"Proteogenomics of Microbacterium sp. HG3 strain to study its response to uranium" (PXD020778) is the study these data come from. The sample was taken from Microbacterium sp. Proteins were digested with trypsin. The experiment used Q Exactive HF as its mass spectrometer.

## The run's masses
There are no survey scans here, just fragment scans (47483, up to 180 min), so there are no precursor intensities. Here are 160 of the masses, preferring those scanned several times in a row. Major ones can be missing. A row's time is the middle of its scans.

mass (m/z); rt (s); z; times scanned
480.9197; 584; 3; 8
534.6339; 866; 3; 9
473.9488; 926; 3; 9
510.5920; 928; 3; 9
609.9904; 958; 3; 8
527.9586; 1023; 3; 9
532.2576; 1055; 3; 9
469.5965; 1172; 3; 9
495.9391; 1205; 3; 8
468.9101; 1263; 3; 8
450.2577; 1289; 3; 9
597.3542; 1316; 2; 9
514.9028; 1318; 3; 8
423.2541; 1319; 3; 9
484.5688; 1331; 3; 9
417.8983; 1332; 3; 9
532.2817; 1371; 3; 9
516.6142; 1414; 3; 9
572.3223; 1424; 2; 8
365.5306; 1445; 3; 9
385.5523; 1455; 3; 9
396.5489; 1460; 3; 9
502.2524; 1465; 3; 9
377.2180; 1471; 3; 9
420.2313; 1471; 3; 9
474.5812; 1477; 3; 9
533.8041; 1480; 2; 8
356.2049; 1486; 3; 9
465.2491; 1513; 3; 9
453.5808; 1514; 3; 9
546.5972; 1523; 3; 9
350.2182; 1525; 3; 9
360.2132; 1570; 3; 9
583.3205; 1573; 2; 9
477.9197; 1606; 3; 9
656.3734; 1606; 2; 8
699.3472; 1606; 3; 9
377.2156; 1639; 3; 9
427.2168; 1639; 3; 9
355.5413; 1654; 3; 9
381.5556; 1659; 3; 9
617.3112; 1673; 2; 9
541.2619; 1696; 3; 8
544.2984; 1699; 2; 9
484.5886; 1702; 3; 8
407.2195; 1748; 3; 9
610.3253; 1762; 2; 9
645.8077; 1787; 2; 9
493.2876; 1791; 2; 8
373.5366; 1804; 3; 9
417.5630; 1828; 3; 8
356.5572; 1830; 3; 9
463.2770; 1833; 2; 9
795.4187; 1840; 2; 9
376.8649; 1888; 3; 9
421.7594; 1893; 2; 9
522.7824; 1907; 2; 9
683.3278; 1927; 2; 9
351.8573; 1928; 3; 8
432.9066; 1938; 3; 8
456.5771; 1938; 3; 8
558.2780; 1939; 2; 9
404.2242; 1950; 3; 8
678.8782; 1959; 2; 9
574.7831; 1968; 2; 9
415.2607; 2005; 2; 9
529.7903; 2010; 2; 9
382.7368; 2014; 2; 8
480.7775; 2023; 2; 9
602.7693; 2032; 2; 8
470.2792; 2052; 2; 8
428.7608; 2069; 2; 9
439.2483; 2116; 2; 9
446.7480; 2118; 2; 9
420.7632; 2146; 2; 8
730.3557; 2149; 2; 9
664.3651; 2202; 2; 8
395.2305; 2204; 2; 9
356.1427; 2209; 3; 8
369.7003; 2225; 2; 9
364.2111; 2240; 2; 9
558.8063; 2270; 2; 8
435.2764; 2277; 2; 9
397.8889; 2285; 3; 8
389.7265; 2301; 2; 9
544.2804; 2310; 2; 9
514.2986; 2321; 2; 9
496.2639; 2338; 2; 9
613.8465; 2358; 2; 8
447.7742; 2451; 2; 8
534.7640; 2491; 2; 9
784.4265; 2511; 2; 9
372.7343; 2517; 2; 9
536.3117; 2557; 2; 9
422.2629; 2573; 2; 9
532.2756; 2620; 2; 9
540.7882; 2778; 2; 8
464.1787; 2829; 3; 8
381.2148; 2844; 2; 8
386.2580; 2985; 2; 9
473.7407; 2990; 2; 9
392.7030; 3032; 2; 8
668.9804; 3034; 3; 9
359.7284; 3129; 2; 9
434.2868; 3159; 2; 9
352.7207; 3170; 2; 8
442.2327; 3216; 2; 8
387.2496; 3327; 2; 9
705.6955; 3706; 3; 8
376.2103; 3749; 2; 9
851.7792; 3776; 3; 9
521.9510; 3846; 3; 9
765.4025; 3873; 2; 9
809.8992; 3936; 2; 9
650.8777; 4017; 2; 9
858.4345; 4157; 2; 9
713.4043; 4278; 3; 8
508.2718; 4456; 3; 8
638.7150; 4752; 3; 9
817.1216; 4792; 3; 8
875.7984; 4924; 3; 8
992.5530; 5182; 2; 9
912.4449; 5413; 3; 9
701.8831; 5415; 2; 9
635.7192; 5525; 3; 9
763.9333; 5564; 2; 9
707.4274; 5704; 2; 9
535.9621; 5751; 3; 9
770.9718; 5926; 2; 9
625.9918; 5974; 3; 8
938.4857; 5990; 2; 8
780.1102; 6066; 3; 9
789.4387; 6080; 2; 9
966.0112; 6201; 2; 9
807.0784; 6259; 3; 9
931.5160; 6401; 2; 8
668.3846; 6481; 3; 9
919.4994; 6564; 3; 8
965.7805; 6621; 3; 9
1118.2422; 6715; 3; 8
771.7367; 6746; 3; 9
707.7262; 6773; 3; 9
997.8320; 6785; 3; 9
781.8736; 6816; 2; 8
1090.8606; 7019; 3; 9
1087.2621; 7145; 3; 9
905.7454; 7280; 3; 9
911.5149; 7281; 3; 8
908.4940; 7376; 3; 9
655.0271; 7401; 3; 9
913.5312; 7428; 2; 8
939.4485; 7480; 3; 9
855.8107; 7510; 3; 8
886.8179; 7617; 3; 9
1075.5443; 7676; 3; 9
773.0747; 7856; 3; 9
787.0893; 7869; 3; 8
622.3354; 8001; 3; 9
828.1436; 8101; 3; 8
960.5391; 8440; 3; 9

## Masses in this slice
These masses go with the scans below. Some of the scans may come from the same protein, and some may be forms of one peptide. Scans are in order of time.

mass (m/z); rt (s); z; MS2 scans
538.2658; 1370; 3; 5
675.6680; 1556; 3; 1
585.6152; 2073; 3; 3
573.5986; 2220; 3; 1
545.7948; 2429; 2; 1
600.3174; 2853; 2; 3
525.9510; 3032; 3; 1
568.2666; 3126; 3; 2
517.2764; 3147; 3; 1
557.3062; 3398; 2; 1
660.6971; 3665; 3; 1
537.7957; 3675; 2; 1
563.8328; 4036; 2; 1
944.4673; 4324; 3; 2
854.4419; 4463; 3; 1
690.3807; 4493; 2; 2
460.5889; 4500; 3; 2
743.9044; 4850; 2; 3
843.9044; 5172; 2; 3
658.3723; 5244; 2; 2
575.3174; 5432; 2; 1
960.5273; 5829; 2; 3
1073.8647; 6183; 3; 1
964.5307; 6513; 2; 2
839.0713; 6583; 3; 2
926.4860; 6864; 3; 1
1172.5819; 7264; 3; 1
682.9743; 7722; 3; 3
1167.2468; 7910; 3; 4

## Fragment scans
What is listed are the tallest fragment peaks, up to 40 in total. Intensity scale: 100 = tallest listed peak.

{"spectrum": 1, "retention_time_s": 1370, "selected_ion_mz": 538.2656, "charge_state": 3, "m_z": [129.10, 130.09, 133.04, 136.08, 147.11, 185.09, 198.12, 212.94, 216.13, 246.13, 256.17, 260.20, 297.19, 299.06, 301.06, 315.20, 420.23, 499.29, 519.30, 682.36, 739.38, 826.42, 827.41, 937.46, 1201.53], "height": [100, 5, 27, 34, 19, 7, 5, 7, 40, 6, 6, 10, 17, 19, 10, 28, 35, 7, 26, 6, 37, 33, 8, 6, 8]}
Likeliest peptide: SKVPSC[Carbamidomethyl]QSGYVC[Carbamidomethyl]LK (confidence 0.99)
Assigned peaks: 129.10 [y(1)-H2O], 216.13 [b(2)], 739.38 [y(6)], 420.23 [y(3)], 136.08 [Y immonium], 826.42 [y(7)], 315.20 [b(3)], 133.04 [C(cam) immonium], 519.30 [y(4)], 147.11 [y(1)], 297.19 [b(3)-H2O], 260.20 [y(2)], 1201.53 [y(10)], 185.09 [int. PS], 499.29 [b(5)], 937.46 [y(8)-NH3], 682.36 [y(5)], 130.09 [y(1)-NH3], 198.12 [b(2)-H2O]

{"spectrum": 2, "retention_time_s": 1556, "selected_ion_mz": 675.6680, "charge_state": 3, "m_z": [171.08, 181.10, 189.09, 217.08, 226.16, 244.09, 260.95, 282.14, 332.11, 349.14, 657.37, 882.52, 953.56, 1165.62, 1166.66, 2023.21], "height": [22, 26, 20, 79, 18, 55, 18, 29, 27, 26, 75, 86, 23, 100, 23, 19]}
Likeliest peptide: TDDQTPTTPDAPKPALGGSR (confidence 0.90)
Assigned peaks: 1165.62 [y(12)], 882.52 [y(9)], 217.08 [b(2)], 657.37 [y(7)], 244.09 [int. DQ], 332.11 [b(3)], 953.56 [y(10)], 189.09 [a(2)], 226.16 [int. PK]

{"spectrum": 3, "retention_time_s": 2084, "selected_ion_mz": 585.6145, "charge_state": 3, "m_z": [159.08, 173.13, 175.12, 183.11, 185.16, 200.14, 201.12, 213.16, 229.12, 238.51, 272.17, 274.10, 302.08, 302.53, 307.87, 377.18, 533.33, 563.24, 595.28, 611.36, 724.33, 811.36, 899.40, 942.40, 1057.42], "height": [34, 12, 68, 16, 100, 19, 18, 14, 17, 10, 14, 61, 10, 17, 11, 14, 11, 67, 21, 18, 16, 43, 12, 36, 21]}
Likeliest peptide: unassigned

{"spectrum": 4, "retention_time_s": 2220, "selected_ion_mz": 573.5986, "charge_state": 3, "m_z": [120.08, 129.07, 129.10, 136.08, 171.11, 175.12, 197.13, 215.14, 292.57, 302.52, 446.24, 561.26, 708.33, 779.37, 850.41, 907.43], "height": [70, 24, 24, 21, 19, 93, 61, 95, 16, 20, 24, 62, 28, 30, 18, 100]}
Likeliest peptide: EIM[Oxidation]GDIHGAAFDAAER (confidence 0.90)
Assigned peaks: 907.43 [y(9)], 215.14 [a(2)], 175.12 [y(1)], 120.08 [F immonium], 561.26 [y(5)], 779.37 [y(7)], 708.33 [y(6)], 446.24 [y(4)], 129.07 [int. GA], 850.41 [y(8)]

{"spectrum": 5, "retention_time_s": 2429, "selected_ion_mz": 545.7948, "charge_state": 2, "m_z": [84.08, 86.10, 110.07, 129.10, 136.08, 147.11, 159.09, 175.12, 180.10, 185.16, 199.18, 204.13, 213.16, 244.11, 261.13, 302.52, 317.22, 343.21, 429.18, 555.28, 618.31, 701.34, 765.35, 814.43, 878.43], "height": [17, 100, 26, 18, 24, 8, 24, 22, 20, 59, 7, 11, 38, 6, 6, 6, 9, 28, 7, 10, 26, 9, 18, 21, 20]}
Likeliest peptide: VLLM[Oxidation]GEDIGK (confidence 0.99)
Assigned peaks: 86.10 [L/I immonium], 185.16 [a(2)], 213.16 [b(2)], 618.31 [y(6)], 878.43 [y(8)], 765.35 [y(7)], 129.10 [y(1)-H2O], 84.08 [K-NH3 immonium], 204.13 [y(2)], 701.34 [y(7)-CH4SO], 317.22 [y(3)], 147.11 [y(1)], 261.13 [int. LM[Oxidation]]

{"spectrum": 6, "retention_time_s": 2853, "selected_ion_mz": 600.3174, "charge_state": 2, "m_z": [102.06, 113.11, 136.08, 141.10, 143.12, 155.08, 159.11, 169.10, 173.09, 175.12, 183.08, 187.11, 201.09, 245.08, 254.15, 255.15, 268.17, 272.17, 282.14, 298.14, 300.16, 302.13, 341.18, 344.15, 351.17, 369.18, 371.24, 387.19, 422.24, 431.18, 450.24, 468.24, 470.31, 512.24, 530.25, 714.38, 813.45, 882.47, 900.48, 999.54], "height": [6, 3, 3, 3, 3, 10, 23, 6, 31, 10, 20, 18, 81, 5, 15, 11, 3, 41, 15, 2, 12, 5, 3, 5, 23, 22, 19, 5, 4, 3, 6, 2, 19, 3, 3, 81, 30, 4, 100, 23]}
Likeliest peptide: EAVSVDEVVPR (confidence 0.99)
Assigned peaks: 900.48 [y(8)], 714.38 [y(6)], 201.09 [b(2)], 272.17 [y(2)], 173.09 [a(2)], 813.45 [y(7)], 159.11 [int. VS-CO], 999.54 [y(9)], 369.18 [b(4)-H2O], 183.08 [b(2)-H2O], 470.31 [y(4)], 371.24 [y(3)], 187.11 [int. VS], 282.14 [b(3)-H2O], 300.16 [b(3)], 255.15 [y(2)-NH3], 175.12 [y(1)], 169.10 [int. VS-H2O], 102.06 [a(1)], 302.13 [int. SVD], 344.15 [int. VDE], 245.08 [int. DE], 387.19 [b(4)], 882.47 [y(8)-H2O], 431.18 [int. SVDE], 468.24 [b(5)-H2O]

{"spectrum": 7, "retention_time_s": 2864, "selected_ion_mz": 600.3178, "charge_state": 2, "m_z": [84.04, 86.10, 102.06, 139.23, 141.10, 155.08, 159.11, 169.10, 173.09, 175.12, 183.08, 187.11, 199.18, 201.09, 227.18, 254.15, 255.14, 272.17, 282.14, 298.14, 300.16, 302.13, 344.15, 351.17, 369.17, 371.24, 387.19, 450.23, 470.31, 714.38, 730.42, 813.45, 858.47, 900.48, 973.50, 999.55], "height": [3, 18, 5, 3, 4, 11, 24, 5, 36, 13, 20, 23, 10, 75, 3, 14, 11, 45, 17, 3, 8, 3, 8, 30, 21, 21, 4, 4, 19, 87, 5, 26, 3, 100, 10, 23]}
Same precursor as scan 6 and at about the same time. Recurring here: scan 6's y(1), y(2), y(3), y(4), y(6), y(7), y(8) and y(9).
Likeliest peptide: EAVSVDEVVPR (confidence 0.99)
Assigned peaks: 900.48 [y(8)], 714.38 [y(6)], 201.09 [b(2)], 272.17 [y(2)], 173.09 [a(2)], 813.45 [y(7)], 159.11 [int. VS-CO], 187.11 [int. VS], 999.55 [y(9)], 371.24 [y(3)], 369.17 [b(4)-H2O], 183.08 [b(2)-H2O], 470.31 [y(4)], 282.14 [b(3)-H2O], 175.12 [y(1)], 255.14 [y(2)-NH3], 300.16 [b(3)], 344.15 [int. VDE], 102.06 [a(1)], 169.10 [int. VS-H2O], 387.19 [b(4)], 302.13 [int. SVD], 84.04 [E-H2O immonium]

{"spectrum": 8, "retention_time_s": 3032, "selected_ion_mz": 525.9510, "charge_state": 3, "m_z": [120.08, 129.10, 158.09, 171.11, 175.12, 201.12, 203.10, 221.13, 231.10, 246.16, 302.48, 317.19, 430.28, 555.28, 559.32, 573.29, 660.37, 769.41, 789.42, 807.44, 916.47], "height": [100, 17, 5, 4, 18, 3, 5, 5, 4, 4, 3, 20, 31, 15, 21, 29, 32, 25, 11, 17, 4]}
Likeliest peptide: KVEESPVFTELAAR (confidence 0.99)
Assigned peaks: 120.08 [F immonium], 660.37 [y(6)], 430.28 [y(4)], 573.29 [b(5)], 769.41 [b(7)], 559.32 [y(5)], 317.19 [y(3)], 175.12 [y(1)], 807.44 [y(7)], 555.28 [b(5)-H2O], 789.42 [y(7)-H2O], 203.10 [int. TE-CO], 158.09 [y(1)-NH3], 231.10 [int. TE], 246.16 [y(2)], 916.47 [b(8)]

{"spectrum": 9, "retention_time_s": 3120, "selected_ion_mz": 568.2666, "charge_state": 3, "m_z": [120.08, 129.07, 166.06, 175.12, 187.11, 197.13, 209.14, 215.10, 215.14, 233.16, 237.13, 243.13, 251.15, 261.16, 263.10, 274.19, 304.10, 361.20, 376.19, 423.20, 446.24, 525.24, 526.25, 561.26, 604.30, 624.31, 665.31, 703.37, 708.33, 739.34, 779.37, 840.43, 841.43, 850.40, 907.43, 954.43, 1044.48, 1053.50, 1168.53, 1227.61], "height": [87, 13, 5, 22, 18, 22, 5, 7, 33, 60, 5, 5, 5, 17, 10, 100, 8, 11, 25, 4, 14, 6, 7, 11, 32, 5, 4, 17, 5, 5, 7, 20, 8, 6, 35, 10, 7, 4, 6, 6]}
Relative to scan 4, this peptide measures about 16.00 Da lighter. Recurring here: scan 4's y(1), y(4), y(5), y(6), y(7), y(8) and y(9).
Likeliest peptide: EIMGDIHGAAFDAAER (confidence 0.99)
Assigned peaks: 120.08 [F immonium], 907.43 [y(9)], 215.14 [a(2)], 175.12 [y(1)], 446.24 [y(4)], 561.26 [y(5)], 304.10 [int. MGD], 779.37 [y(7)], 1044.48 [y(10)], 850.40 [y(8)], 708.33 [y(6)], 243.13 [b(2)], 665.31 [y(13)^2], 423.20 [int. GDIH]
Probable second peptide in the scan: LFDVSGGSVHVGGTDVR, charge 3, m/z 567.96; its peaks: 261.16 [b(2)], 274.19 [y(2)], 376.19 [b(3)], 604.30 [y(6)], 703.37 [y(7)], 840.43 [y(8)], 1227.61 [y(13)]

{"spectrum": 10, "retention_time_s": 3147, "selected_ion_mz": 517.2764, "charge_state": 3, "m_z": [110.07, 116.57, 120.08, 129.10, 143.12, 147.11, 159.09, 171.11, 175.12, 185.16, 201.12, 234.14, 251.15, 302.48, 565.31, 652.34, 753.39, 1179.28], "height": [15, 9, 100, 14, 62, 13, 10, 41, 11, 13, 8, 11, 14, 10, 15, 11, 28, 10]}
Likeliest peptide: HLLANTFTSAYVRG (confidence 0.90)
Assigned peaks: 120.08 [F immonium], 753.39 [y(7)], 565.31 [y(5)], 110.07 [H immonium], 251.15 [b(2)], 652.34 [y(6)]

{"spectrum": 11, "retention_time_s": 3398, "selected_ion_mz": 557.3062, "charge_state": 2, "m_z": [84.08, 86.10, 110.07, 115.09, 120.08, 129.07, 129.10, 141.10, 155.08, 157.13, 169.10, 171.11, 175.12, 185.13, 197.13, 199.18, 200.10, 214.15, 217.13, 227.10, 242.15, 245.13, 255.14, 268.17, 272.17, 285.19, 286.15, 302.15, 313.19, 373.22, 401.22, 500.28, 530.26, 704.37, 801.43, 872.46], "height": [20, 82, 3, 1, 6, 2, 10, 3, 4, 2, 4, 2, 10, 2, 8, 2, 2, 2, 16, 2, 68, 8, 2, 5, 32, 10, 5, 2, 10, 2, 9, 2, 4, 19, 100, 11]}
Likeliest peptide: AGLAPFGVEPR (confidence 0.99)
Assigned peaks: 801.43 [y(7)], 86.10 [L/I immonium], 242.15 [b(3)], 272.17 [y(2)], 704.37 [y(6)], 217.13 [int. PF-CO], 872.46 [y(8)], 175.12 [y(1)], 313.19 [b(4)], 285.19 [a(4)], 401.22 [y(3)], 245.13 [int. PF], 120.08 [F immonium], 530.26 [int. PFGVE], 169.10 [int. AP], 141.10 [int. AP-CO], 214.15 [a(3)], 255.14 [y(2)-NH3], 171.11 [int. GL], 129.07 [b(2)], 302.15 [int. PFG], 157.13 [int. LA-CO], 500.28 [y(4)], 227.10 [int. EP], 185.13 [int. LA]

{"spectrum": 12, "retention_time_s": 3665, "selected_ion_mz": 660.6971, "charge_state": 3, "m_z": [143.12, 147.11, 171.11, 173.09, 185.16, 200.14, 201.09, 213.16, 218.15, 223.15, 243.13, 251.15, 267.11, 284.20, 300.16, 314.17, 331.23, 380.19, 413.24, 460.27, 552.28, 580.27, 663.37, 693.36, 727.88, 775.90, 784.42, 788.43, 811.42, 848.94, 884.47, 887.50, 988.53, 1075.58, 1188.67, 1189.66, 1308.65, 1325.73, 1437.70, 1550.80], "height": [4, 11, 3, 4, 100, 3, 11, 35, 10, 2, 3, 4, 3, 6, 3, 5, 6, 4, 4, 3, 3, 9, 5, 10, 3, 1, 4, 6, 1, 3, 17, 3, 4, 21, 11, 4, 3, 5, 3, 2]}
Likeliest peptide: LVAELEHLSTVGRDEIAK (confidence 0.99)
Assigned peaks: 185.16 [a(2)], 213.16 [b(2)], 1075.58 [y(10)], 884.47 [y(16)^2], 1188.67 [y(11)], 147.11 [y(1)], 201.09 [int. AE], 218.15 [y(2)], 284.20 [b(3)], 788.43 [y(7)], 331.23 [y(3)], 663.37 [y(12)^2], 1325.73 [y(12)], 314.17 [int. AEL], 380.19 [int. LEH], 784.42 [y(14)^2], 988.53 [y(9)], 251.15 [int. HL], 143.12 [int. VA-CO], 173.09 [int. AE-CO], 413.24 [b(4)], 460.27 [y(4)], 171.11 [int. VA], 300.16 [int. VAE], 267.11 [int. EH], 727.88 [y(13)^2], 243.13 [int. EL], 887.50 [y(8)], 848.94 [y(15)^2], 200.14 [y(2)-H2O], 223.15 [int. HL-CO], 1550.80 [y(14)-NH3]

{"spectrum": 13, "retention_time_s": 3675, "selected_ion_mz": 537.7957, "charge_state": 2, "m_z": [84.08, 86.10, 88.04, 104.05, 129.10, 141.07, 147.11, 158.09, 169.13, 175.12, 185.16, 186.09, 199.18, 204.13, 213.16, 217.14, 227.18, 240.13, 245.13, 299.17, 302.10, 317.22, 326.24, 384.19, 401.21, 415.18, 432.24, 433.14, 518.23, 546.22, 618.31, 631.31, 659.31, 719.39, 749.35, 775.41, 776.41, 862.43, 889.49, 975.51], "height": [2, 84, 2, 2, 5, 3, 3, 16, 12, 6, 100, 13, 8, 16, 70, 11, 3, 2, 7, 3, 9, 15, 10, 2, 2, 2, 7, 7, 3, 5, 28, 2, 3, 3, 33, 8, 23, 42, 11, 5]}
Compared with scan 5, this peptide measures about 16.00 Da lighter. Recurring here: that scan's b(2), y(1), y(2), y(3) and y(6). Moved by the same mass: that scan's y(7) to 749.35, y(8) to 862.43.
Likeliest peptide: VLLMGEDIGK (confidence 0.99)
Assigned peaks: 185.16 [a(2)], 86.10 [L/I immonium], 213.16 [b(2)], 862.43 [y(8)], 749.35 [y(7)], 618.31 [y(6)], 204.13 [y(2)], 317.22 [y(3)], 217.14 [int. LM-CO], 326.24 [b(3)], 302.10 [int. GED], 199.18 [int. LL-CO], 245.13 [int. LM], 433.14 [int. MGED], 432.24 [y(4)], 975.51 [y(9)], 129.10 [y(1)-H2O], 227.18 [int. LL], 147.11 [y(1)], 84.08 [K-NH3 immonium], 104.05 [M immonium], 88.04 [D immonium]

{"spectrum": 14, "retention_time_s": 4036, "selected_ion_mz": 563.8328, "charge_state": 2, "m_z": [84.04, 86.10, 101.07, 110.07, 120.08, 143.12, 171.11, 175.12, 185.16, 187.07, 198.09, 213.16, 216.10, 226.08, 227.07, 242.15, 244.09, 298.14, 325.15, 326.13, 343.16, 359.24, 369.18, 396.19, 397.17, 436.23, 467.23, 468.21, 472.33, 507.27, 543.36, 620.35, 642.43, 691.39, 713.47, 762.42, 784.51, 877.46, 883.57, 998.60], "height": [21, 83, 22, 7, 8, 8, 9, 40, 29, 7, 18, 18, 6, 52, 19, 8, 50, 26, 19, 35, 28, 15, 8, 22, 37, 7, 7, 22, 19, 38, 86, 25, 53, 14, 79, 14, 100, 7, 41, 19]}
Likeliest peptide: QDVAAVALALR (confidence 0.99)
Assigned peaks: 784.51 [y(8)], 543.36 [y(5)], 86.10 [L/I immonium], 713.47 [y(7)], 642.43 [y(6)], 226.08 [b(2)-H2O], 244.09 [b(2)], 883.57 [y(9)], 175.12 [y(1)], 397.17 [b(4)-NH3], 326.13 [b(3)-NH3], 343.16 [b(3)], 468.21 [b(5)-NH3], 396.19 [b(4)-H2O], 101.07 [a(1)], 84.04 [Q-NH3 immonium], 325.15 [b(3)-H2O], 227.07 [b(2)-NH3], 472.33 [y(4)], 998.60 [y(10)], 359.24 [y(3)], 171.11 [int. VA], 143.12 [int. VA-CO], 242.15 [int. VAA], 467.23 [b(5)-H2O], 216.10 [a(2)]

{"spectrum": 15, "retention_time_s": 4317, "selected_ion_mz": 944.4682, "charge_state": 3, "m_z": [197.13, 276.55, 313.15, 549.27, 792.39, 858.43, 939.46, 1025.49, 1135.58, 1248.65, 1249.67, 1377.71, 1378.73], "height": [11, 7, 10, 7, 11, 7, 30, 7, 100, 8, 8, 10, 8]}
Likeliest peptide: AGTTVSHTDKDGNAVELPVFGSVAEAMK (confidence 0.60); alternatively something else (confidence 0.40)
Assigned peaks: 1135.58 [y(11)], 939.46 [y(9)], 197.13 [int. PV], 792.39 [y(8)], 1377.71 [y(13)], 313.15 [b(4)-H2O], 1248.65 [y(12)], 549.27 [y(5)]

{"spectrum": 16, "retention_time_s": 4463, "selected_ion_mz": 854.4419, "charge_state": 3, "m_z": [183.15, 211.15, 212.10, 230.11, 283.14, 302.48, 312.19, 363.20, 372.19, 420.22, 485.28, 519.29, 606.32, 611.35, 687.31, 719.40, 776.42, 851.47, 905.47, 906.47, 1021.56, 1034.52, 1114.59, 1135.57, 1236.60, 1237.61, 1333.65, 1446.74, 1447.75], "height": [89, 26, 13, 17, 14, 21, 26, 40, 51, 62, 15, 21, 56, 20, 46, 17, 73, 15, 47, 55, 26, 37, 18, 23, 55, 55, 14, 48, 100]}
Likeliest peptide: unknown

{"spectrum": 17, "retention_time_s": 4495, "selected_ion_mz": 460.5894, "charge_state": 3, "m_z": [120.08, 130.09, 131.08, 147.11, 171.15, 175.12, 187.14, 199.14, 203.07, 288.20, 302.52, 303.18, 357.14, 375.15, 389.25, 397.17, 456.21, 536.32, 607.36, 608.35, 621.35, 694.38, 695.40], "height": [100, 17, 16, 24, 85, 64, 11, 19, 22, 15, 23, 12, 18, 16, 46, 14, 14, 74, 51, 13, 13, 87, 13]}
Likeliest peptide: VVSDATLSAFTLR (confidence 0.99)
Assigned peaks: 120.08 [F immonium], 694.38 [y(6)], 171.15 [a(2)], 536.32 [y(4)], 175.12 [y(1)], 607.36 [y(5)], 389.25 [y(3)], 203.07 [int. SD], 199.14 [b(2)], 375.15 [int. SDAT], 288.20 [y(2)]

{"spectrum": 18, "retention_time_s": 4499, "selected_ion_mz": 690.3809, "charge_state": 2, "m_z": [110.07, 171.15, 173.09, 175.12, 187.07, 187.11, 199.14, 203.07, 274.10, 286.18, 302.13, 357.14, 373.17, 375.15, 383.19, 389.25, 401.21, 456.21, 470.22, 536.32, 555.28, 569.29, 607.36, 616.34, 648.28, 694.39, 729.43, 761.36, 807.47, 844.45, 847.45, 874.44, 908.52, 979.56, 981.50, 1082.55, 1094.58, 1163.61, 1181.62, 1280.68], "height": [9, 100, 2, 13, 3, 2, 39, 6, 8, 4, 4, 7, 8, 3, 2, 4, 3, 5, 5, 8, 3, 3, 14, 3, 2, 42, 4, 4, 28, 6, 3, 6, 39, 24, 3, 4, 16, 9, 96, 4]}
The same neutral mass as scan 17, at another charge and at about the same time. The peaks in common include scan 17's b(2), y(1), y(3), y(4), y(5) and y(6).
Likeliest peptide: VVSDATLSAFTLR (confidence 0.99)
Assigned peaks: 171.15 [a(2)], 1181.62 [y(11)], 694.39 [y(6)], 908.52 [y(8)], 199.14 [b(2)], 807.47 [y(7)], 979.56 [y(9)], 1094.58 [y(10)], 607.36 [y(5)], 175.12 [y(1)], 1163.61 [y(11)-H2O], 373.17 [int. VSDA], 274.10 [int. SDA], 536.32 [y(4)], 203.07 [int. SD], 389.25 [y(3)], 302.13 [int. VSD], 1280.68 [y(12)], 286.18 [b(3)], 401.21 [b(4)], 375.15 [int. SDAT], 187.07 [int. DA], 555.28 [b(6)-H2O], 383.19 [b(4)-H2O], 173.09 [int. AT], 187.11 [int. VS]

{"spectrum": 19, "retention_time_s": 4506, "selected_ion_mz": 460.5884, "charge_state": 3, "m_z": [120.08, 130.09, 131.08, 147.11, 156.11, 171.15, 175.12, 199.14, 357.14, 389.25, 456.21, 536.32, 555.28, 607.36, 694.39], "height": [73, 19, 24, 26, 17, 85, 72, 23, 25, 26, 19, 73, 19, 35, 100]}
Same precursor as scan 17 and at about the same time. The peaks in common include scan 17's b(2), y(1), y(3), y(4), y(5) and y(6).
Likeliest peptide: VVSDATLSAFTLR (confidence 0.99)
Assigned peaks: 694.39 [y(6)], 171.15 [a(2)], 120.08 [F immonium], 536.32 [y(4)], 175.12 [y(1)], 607.36 [y(5)], 389.25 [y(3)], 199.14 [b(2)], 555.28 [b(6)-H2O]

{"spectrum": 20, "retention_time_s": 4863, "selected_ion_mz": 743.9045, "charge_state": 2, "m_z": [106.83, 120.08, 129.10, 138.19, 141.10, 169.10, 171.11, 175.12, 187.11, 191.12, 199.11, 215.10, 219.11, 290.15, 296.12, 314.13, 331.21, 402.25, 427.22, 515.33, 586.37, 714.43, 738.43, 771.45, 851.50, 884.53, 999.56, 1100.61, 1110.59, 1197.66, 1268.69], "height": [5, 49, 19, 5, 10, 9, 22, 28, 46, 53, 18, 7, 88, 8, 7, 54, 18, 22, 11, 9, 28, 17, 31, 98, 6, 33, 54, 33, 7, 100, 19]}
Likeliest peptide: AFAPTDLGQAIAGVR (confidence 0.99)
Assigned peaks: 1197.66 [y(12)], 771.45 [y(8)], 219.11 [b(2)], 314.13 [int. PTD], 999.56 [y(10)], 191.12 [a(2)], 120.08 [F immonium], 884.53 [y(9)], 1100.61 [y(11)], 175.12 [y(1)], 586.37 [y(6)], 171.11 [int. LG], 402.25 [y(4)], 1268.69 [y(13)], 199.11 [int. PT], 331.21 [y(3)], 714.43 [y(7)], 427.22 [int. PTDL], 141.10 [int. AP-CO], 169.10 [int. AP], 515.33 [y(5)], 290.15 [b(3)], 296.12 [int. PTD-H2O]

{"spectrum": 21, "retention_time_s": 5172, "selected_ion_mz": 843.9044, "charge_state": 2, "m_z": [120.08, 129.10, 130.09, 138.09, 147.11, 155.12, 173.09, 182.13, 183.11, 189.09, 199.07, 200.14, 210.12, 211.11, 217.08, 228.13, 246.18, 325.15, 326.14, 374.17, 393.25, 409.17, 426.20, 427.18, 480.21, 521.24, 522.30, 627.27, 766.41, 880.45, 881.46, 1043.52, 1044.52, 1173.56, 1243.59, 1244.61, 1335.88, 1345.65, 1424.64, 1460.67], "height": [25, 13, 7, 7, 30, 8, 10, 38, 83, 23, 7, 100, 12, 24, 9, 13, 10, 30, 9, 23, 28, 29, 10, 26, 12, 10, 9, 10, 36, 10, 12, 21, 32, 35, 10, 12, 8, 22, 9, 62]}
Likeliest peptide: QVDTAEYNPFEFVK (confidence 0.99)
Assigned peaks: 200.14 [a(2)], 766.41 [y(6)], 147.11 [y(1)], 325.15 [b(3)-H2O], 393.25 [y(3)], 427.18 [b(4)-NH3], 120.08 [F immonium], 211.11 [b(2)-NH3], 374.17 [int. PFE], 189.09 [int. DT-CO], 1043.52 [y(8)], 228.13 [b(2)], 129.10 [y(1)-H2O], 210.12 [b(2)-H2O], 426.20 [b(4)-H2O], 246.18 [y(2)], 880.45 [y(7)], 1243.59 [y(10)], 627.27 [b(6)-NH3], 173.09 [int. TA], 326.14 [b(3)-NH3], 217.08 [int. DT], 522.30 [y(4)], 199.07 [int. DT-H2O], 130.09 [y(1)-NH3]

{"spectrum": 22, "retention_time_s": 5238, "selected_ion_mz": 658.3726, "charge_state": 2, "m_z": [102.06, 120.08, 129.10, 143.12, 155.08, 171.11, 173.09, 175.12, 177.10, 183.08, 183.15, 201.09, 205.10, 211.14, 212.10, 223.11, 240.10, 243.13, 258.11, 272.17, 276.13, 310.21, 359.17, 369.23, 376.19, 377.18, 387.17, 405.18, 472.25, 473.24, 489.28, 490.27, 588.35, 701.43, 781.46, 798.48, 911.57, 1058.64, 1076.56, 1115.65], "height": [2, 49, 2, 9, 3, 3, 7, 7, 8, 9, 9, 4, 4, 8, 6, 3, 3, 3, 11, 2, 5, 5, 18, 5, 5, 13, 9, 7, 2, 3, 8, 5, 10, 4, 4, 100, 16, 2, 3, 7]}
Likeliest peptide: EAGFLPIVLSNR (confidence 0.99)
Assigned peaks: 798.48 [y(7)], 120.08 [F immonium], 359.17 [y(3)-NH3], 911.57 [y(8)], 377.18 [a(4)], 258.11 [b(3)], 588.35 [y(5)], 183.15 [int. LP-CO], 387.17 [b(4)-H2O], 183.08 [b(2)-H2O], 177.10 [int. GF-CO], 211.14 [int. LP], 489.28 [y(4)], 405.18 [b(4)], 173.09 [a(2)], 175.12 [y(1)], 1115.65 [y(10)], 376.19 [y(3)], 276.13 [int. AGF], 310.21 [int. PIV], 201.09 [b(2)], 701.43 [y(6)], 781.46 [y(7)-NH3], 205.10 [int. GF], 240.10 [b(3)-H2O], 1058.64 [y(9)], 102.06 [a(1)], 472.25 [y(4)-NH3]

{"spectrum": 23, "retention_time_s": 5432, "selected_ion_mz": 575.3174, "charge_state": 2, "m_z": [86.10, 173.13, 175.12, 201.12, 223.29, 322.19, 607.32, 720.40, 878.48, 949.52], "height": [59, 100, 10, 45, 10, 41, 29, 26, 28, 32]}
Likeliest peptide: SLASALGLDFR (confidence 0.99)
Assigned peaks: 173.13 [a(2)], 86.10 [L/I immonium], 201.12 [b(2)], 322.19 [y(2)], 949.52 [y(9)], 607.32 [y(5)], 878.48 [y(8)], 720.40 [y(6)], 175.12 [y(1)]

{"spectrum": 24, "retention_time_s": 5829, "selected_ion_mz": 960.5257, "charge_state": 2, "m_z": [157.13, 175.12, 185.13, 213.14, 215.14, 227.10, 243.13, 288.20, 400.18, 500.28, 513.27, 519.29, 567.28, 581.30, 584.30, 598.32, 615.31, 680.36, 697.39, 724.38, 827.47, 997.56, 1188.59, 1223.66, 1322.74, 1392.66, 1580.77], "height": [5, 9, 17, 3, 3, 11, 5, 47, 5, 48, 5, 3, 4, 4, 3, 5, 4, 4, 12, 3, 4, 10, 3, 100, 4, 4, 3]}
Likeliest peptide: ALLEGNVPEGLVIDPDLR (confidence 0.99)
Assigned peaks: 1223.66 [y(11)], 500.28 [y(4)], 288.20 [y(2)], 185.13 [b(2)], 697.39 [b(7)], 227.10 [int. PE], 997.56 [y(9)], 175.12 [y(1)], 157.13 [a(2)], 598.32 [b(6)], 400.18 [int. EGNV], 243.13 [int. LE], 827.47 [y(7)], 581.30 [b(6)-NH3], 680.36 [b(7)-NH3], 615.31 [y(5)], 1322.74 [y(12)], 215.14 [int. LE-CO]

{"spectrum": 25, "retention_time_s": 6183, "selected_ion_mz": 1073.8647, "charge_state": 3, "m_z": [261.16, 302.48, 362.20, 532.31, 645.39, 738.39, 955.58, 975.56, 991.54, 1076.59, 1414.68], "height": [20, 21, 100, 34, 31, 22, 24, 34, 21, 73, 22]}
Likeliest peptide: AGQPAELAGAYVYLASDESSYTSGSVIAVTGGK (confidence 0.60); alternatively something else (confidence 0.40)
Assigned peaks: 362.20 [y(4)], 1076.59 [y(12)], 532.31 [y(6)], 975.56 [y(11)], 645.39 [y(7)], 261.16 [y(3)]

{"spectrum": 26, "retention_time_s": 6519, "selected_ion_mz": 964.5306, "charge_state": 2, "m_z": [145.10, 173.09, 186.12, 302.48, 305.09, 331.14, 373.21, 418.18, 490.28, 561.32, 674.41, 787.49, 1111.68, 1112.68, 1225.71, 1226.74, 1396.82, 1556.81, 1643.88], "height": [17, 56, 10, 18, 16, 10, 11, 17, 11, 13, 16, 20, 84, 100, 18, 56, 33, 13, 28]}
Likeliest peptide: TAISC[Carbamidomethyl]GINPQVILATLEK (confidence 0.90)
Assigned peaks: 1112.68 [y(10) M+1], 1111.68 [y(10)], 173.09 [b(2)], 787.49 [y(7)], 1225.71 [y(11)], 145.10 [a(2)], 418.18 [int. ISC[Carbamidomethyl]G], 305.09 [int. SC[Carbamidomethyl]G], 674.41 [y(6)], 561.32 [y(5)], 490.28 [y(4)], 373.21 [b(4)], 331.14 [int. C[Carbamidomethyl]GI]

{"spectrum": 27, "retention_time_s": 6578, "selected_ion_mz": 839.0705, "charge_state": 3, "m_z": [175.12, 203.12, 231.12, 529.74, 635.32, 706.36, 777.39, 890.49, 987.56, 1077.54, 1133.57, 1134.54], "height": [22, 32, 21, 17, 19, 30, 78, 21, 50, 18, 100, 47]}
Likeliest peptide: MVYAQEAQGFGSIGGEIAATVMER (confidence 0.90)
Assigned peaks: 1133.57 [y(11)], 777.39 [y(7)], 1134.54 [y(22)-NH3^2], 203.12 [a(2)], 706.36 [y(6)], 175.12 [y(1)], 890.49 [y(8)], 231.12 [b(2)], 635.32 [y(5)]

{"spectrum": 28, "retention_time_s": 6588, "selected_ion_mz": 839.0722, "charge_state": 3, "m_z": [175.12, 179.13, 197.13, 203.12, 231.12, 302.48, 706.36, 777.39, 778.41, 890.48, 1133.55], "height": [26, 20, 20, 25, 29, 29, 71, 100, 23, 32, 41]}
Same precursor as scan 27 and at about the same time. Recurring here: that scan's b(2), y(1), y(6), y(7), y(8) and y(11).
Likeliest peptide: MVYAQEAQGFGSIGGEIAATVMER (confidence 0.90)
Assigned peaks: 777.39 [y(7)], 706.36 [y(6)], 1133.55 [y(11)], 890.48 [y(8)], 231.12 [b(2)], 175.12 [y(1)], 203.12 [a(2)]

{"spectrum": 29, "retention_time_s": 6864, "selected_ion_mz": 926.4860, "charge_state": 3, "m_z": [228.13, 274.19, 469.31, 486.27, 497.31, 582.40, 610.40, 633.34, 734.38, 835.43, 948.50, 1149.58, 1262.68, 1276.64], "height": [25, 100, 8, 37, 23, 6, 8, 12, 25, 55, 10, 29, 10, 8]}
Likeliest peptide: AVGVGIIGAGNISDQYLSNLTTFPDVR (confidence 0.90)
Assigned peaks: 274.19 [y(2)], 835.43 [y(7)], 486.27 [y(4)], 1149.58 [y(10)], 228.13 [b(3)], 734.38 [y(6)], 497.31 [b(6)], 633.34 [y(5)], 1262.68 [y(11)], 948.50 [y(8)], 469.31 [a(6)], 610.40 [b(7)], 582.40 [a(7)]

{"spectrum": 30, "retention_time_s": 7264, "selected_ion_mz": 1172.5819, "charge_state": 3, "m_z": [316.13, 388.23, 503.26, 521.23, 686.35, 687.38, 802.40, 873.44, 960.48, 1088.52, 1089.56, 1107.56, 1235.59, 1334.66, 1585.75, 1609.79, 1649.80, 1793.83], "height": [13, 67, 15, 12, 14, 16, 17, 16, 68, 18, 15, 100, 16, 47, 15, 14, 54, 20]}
Likeliest peptide: DLYEKPENVFVAGFIGSPAM[Oxidation]NLFSADLADGGVR (confidence 0.90)
Assigned peaks: 1107.56 [y(11)], 960.48 [y(10)], 388.23 [y(4)], 1649.80 [y(16)], 1334.66 [b(11)], 1793.83 [y(18)], 1088.52 [b(9)], 802.40 [y(8)], 687.38 [y(7)], 1235.59 [b(10)], 873.44 [y(9)], 503.26 [y(5)], 686.35 [int. PENVFV], 1609.79 [b(14)], 316.13 [int. PAM[Oxidation]], 521.23 [b(4)]

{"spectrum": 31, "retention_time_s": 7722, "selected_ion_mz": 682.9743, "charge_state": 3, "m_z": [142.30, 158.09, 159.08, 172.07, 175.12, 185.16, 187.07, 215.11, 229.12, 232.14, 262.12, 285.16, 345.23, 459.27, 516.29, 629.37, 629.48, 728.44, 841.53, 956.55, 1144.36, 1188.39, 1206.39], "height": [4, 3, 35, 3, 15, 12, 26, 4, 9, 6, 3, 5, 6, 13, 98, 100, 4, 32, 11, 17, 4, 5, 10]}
Likeliest peptide: unidentified

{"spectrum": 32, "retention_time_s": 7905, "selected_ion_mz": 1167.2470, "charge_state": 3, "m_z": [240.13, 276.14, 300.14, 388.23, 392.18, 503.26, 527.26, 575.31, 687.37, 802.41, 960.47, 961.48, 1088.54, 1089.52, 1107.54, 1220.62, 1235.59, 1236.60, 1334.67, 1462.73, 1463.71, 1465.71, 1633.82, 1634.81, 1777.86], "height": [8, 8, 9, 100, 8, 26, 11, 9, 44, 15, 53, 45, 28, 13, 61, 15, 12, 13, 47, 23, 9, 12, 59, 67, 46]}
Compared with scan 30, this peptide measures about 16.00 Da lighter. Shared peaks include scan 30's b(10), b(11), y(4), y(5), y(7), y(8), y(10) and y(11). Shifted by that mass: that scan's y(16) to 1633.82, y(18) to 1777.86.
Likeliest peptide: DLYEKPENVFVAGFIGSPAMNLFSADLADGGVR (confidence 0.99)
Assigned peaks: 388.23 [y(4)], 1107.54 [y(11)], 1633.82 [y(16)], 960.47 [y(10)], 1334.67 [b(11)], 1777.86 [y(18)], 687.37 [y(7)], 1088.54 [b(9)], 503.26 [y(5)], 1462.73 [b(13)], 1220.62 [y(12)], 802.41 [y(8)], 1236.60 [b(10) M+1], 1089.52 [y(11)-H2O], 1235.59 [b(10)], 1465.71 [y(14)], 527.26 [int. PAMNL], 1463.71 [b(27)^2], 300.14 [int. PAM], 392.18 [b(3)], 276.14 [int. AGF]

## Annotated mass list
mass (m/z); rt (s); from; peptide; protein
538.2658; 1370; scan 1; SKVPSC[Carbamidomethyl]QSGYVC[Carbamidomethyl]LK; -
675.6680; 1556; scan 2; TDDQTPTTPDAPKPALGGSR; -
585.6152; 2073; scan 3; not assigned; -
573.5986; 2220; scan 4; EIM[Oxidation]GDIHGAAFDAAER; -
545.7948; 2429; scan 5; VLLM[Oxidation]GEDIGK; 2-oxoisovalerate dehydrogenase subunit beta (A0A4Y4B4M5)
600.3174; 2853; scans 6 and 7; EAVSVDEVVPR; -
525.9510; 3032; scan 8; KVEESPVFTELAAR; Putative proline/betaine transporter (A0AAJ5VD08)
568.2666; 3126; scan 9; EIMGDIHGAAFDAAER; -
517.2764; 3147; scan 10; HLLANTFTSAYVRG; -
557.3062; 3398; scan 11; AGLAPFGVEPR; map
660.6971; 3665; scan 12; LVAELEHLSTVGRDEIAK; -
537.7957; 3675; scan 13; VLLMGEDIGK; 2-oxoisovalerate dehydrogenase subunit beta (A0A4Y4B4M5)
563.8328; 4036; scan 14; QDVAAVALALR; Dehydrogenase (A0ACD4B4B5)
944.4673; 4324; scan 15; AGTTVSHTDKDGNAVELPVFGSVAEAMK (uncertain); sucD, if the peptide is right
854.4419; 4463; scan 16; not assigned; -
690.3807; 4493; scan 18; VVSDATLSAFTLR; -
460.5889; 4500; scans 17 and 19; VVSDATLSAFTLR; -
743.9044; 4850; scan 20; AFAPTDLGQAIAGVR; -
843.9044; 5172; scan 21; QVDTAEYNPFEFVK; -
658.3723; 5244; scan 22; EAGFLPIVLSNR; -
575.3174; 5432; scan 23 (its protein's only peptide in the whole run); SLASALGLDFR; MoxR family ATPase (A0AAJ6AR22) (rests on one peptide)
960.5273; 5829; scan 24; ALLEGNVPEGLVIDPDLR; -
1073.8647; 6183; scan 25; AGQPAELAGAYVYLASDESSYTSGSVIAVTGGK (uncertain); -
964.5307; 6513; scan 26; TAISC[Carbamidomethyl]GINPQVILATLEK; -
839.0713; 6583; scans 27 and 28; MVYAQEAQGFGSIGGEIAATVMER; 2-oxoisovalerate dehydrogenase subunit beta (A0A4Y4B4M5)
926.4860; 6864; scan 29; AVGVGIIGAGNISDQYLSNLTTFPDVR; -
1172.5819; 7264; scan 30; DLYEKPENVFVAGFIGSPAM[Oxidation]NLFSADLADGGVR; -
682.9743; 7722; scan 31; not assigned; -
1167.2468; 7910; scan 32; DLYEKPENVFVAGFIGSPAMNLFSADLADGGVR; -

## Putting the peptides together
- Scans 5, 13, 27 and 28: 2 peptides of 2-oxoisovalerate dehydrogenase subunit beta (F6W70_00385, A0A4Y4B4M5, Microbacterium maritypicum). These scans cover residues 26-35 and 258-281 of its 326 residues.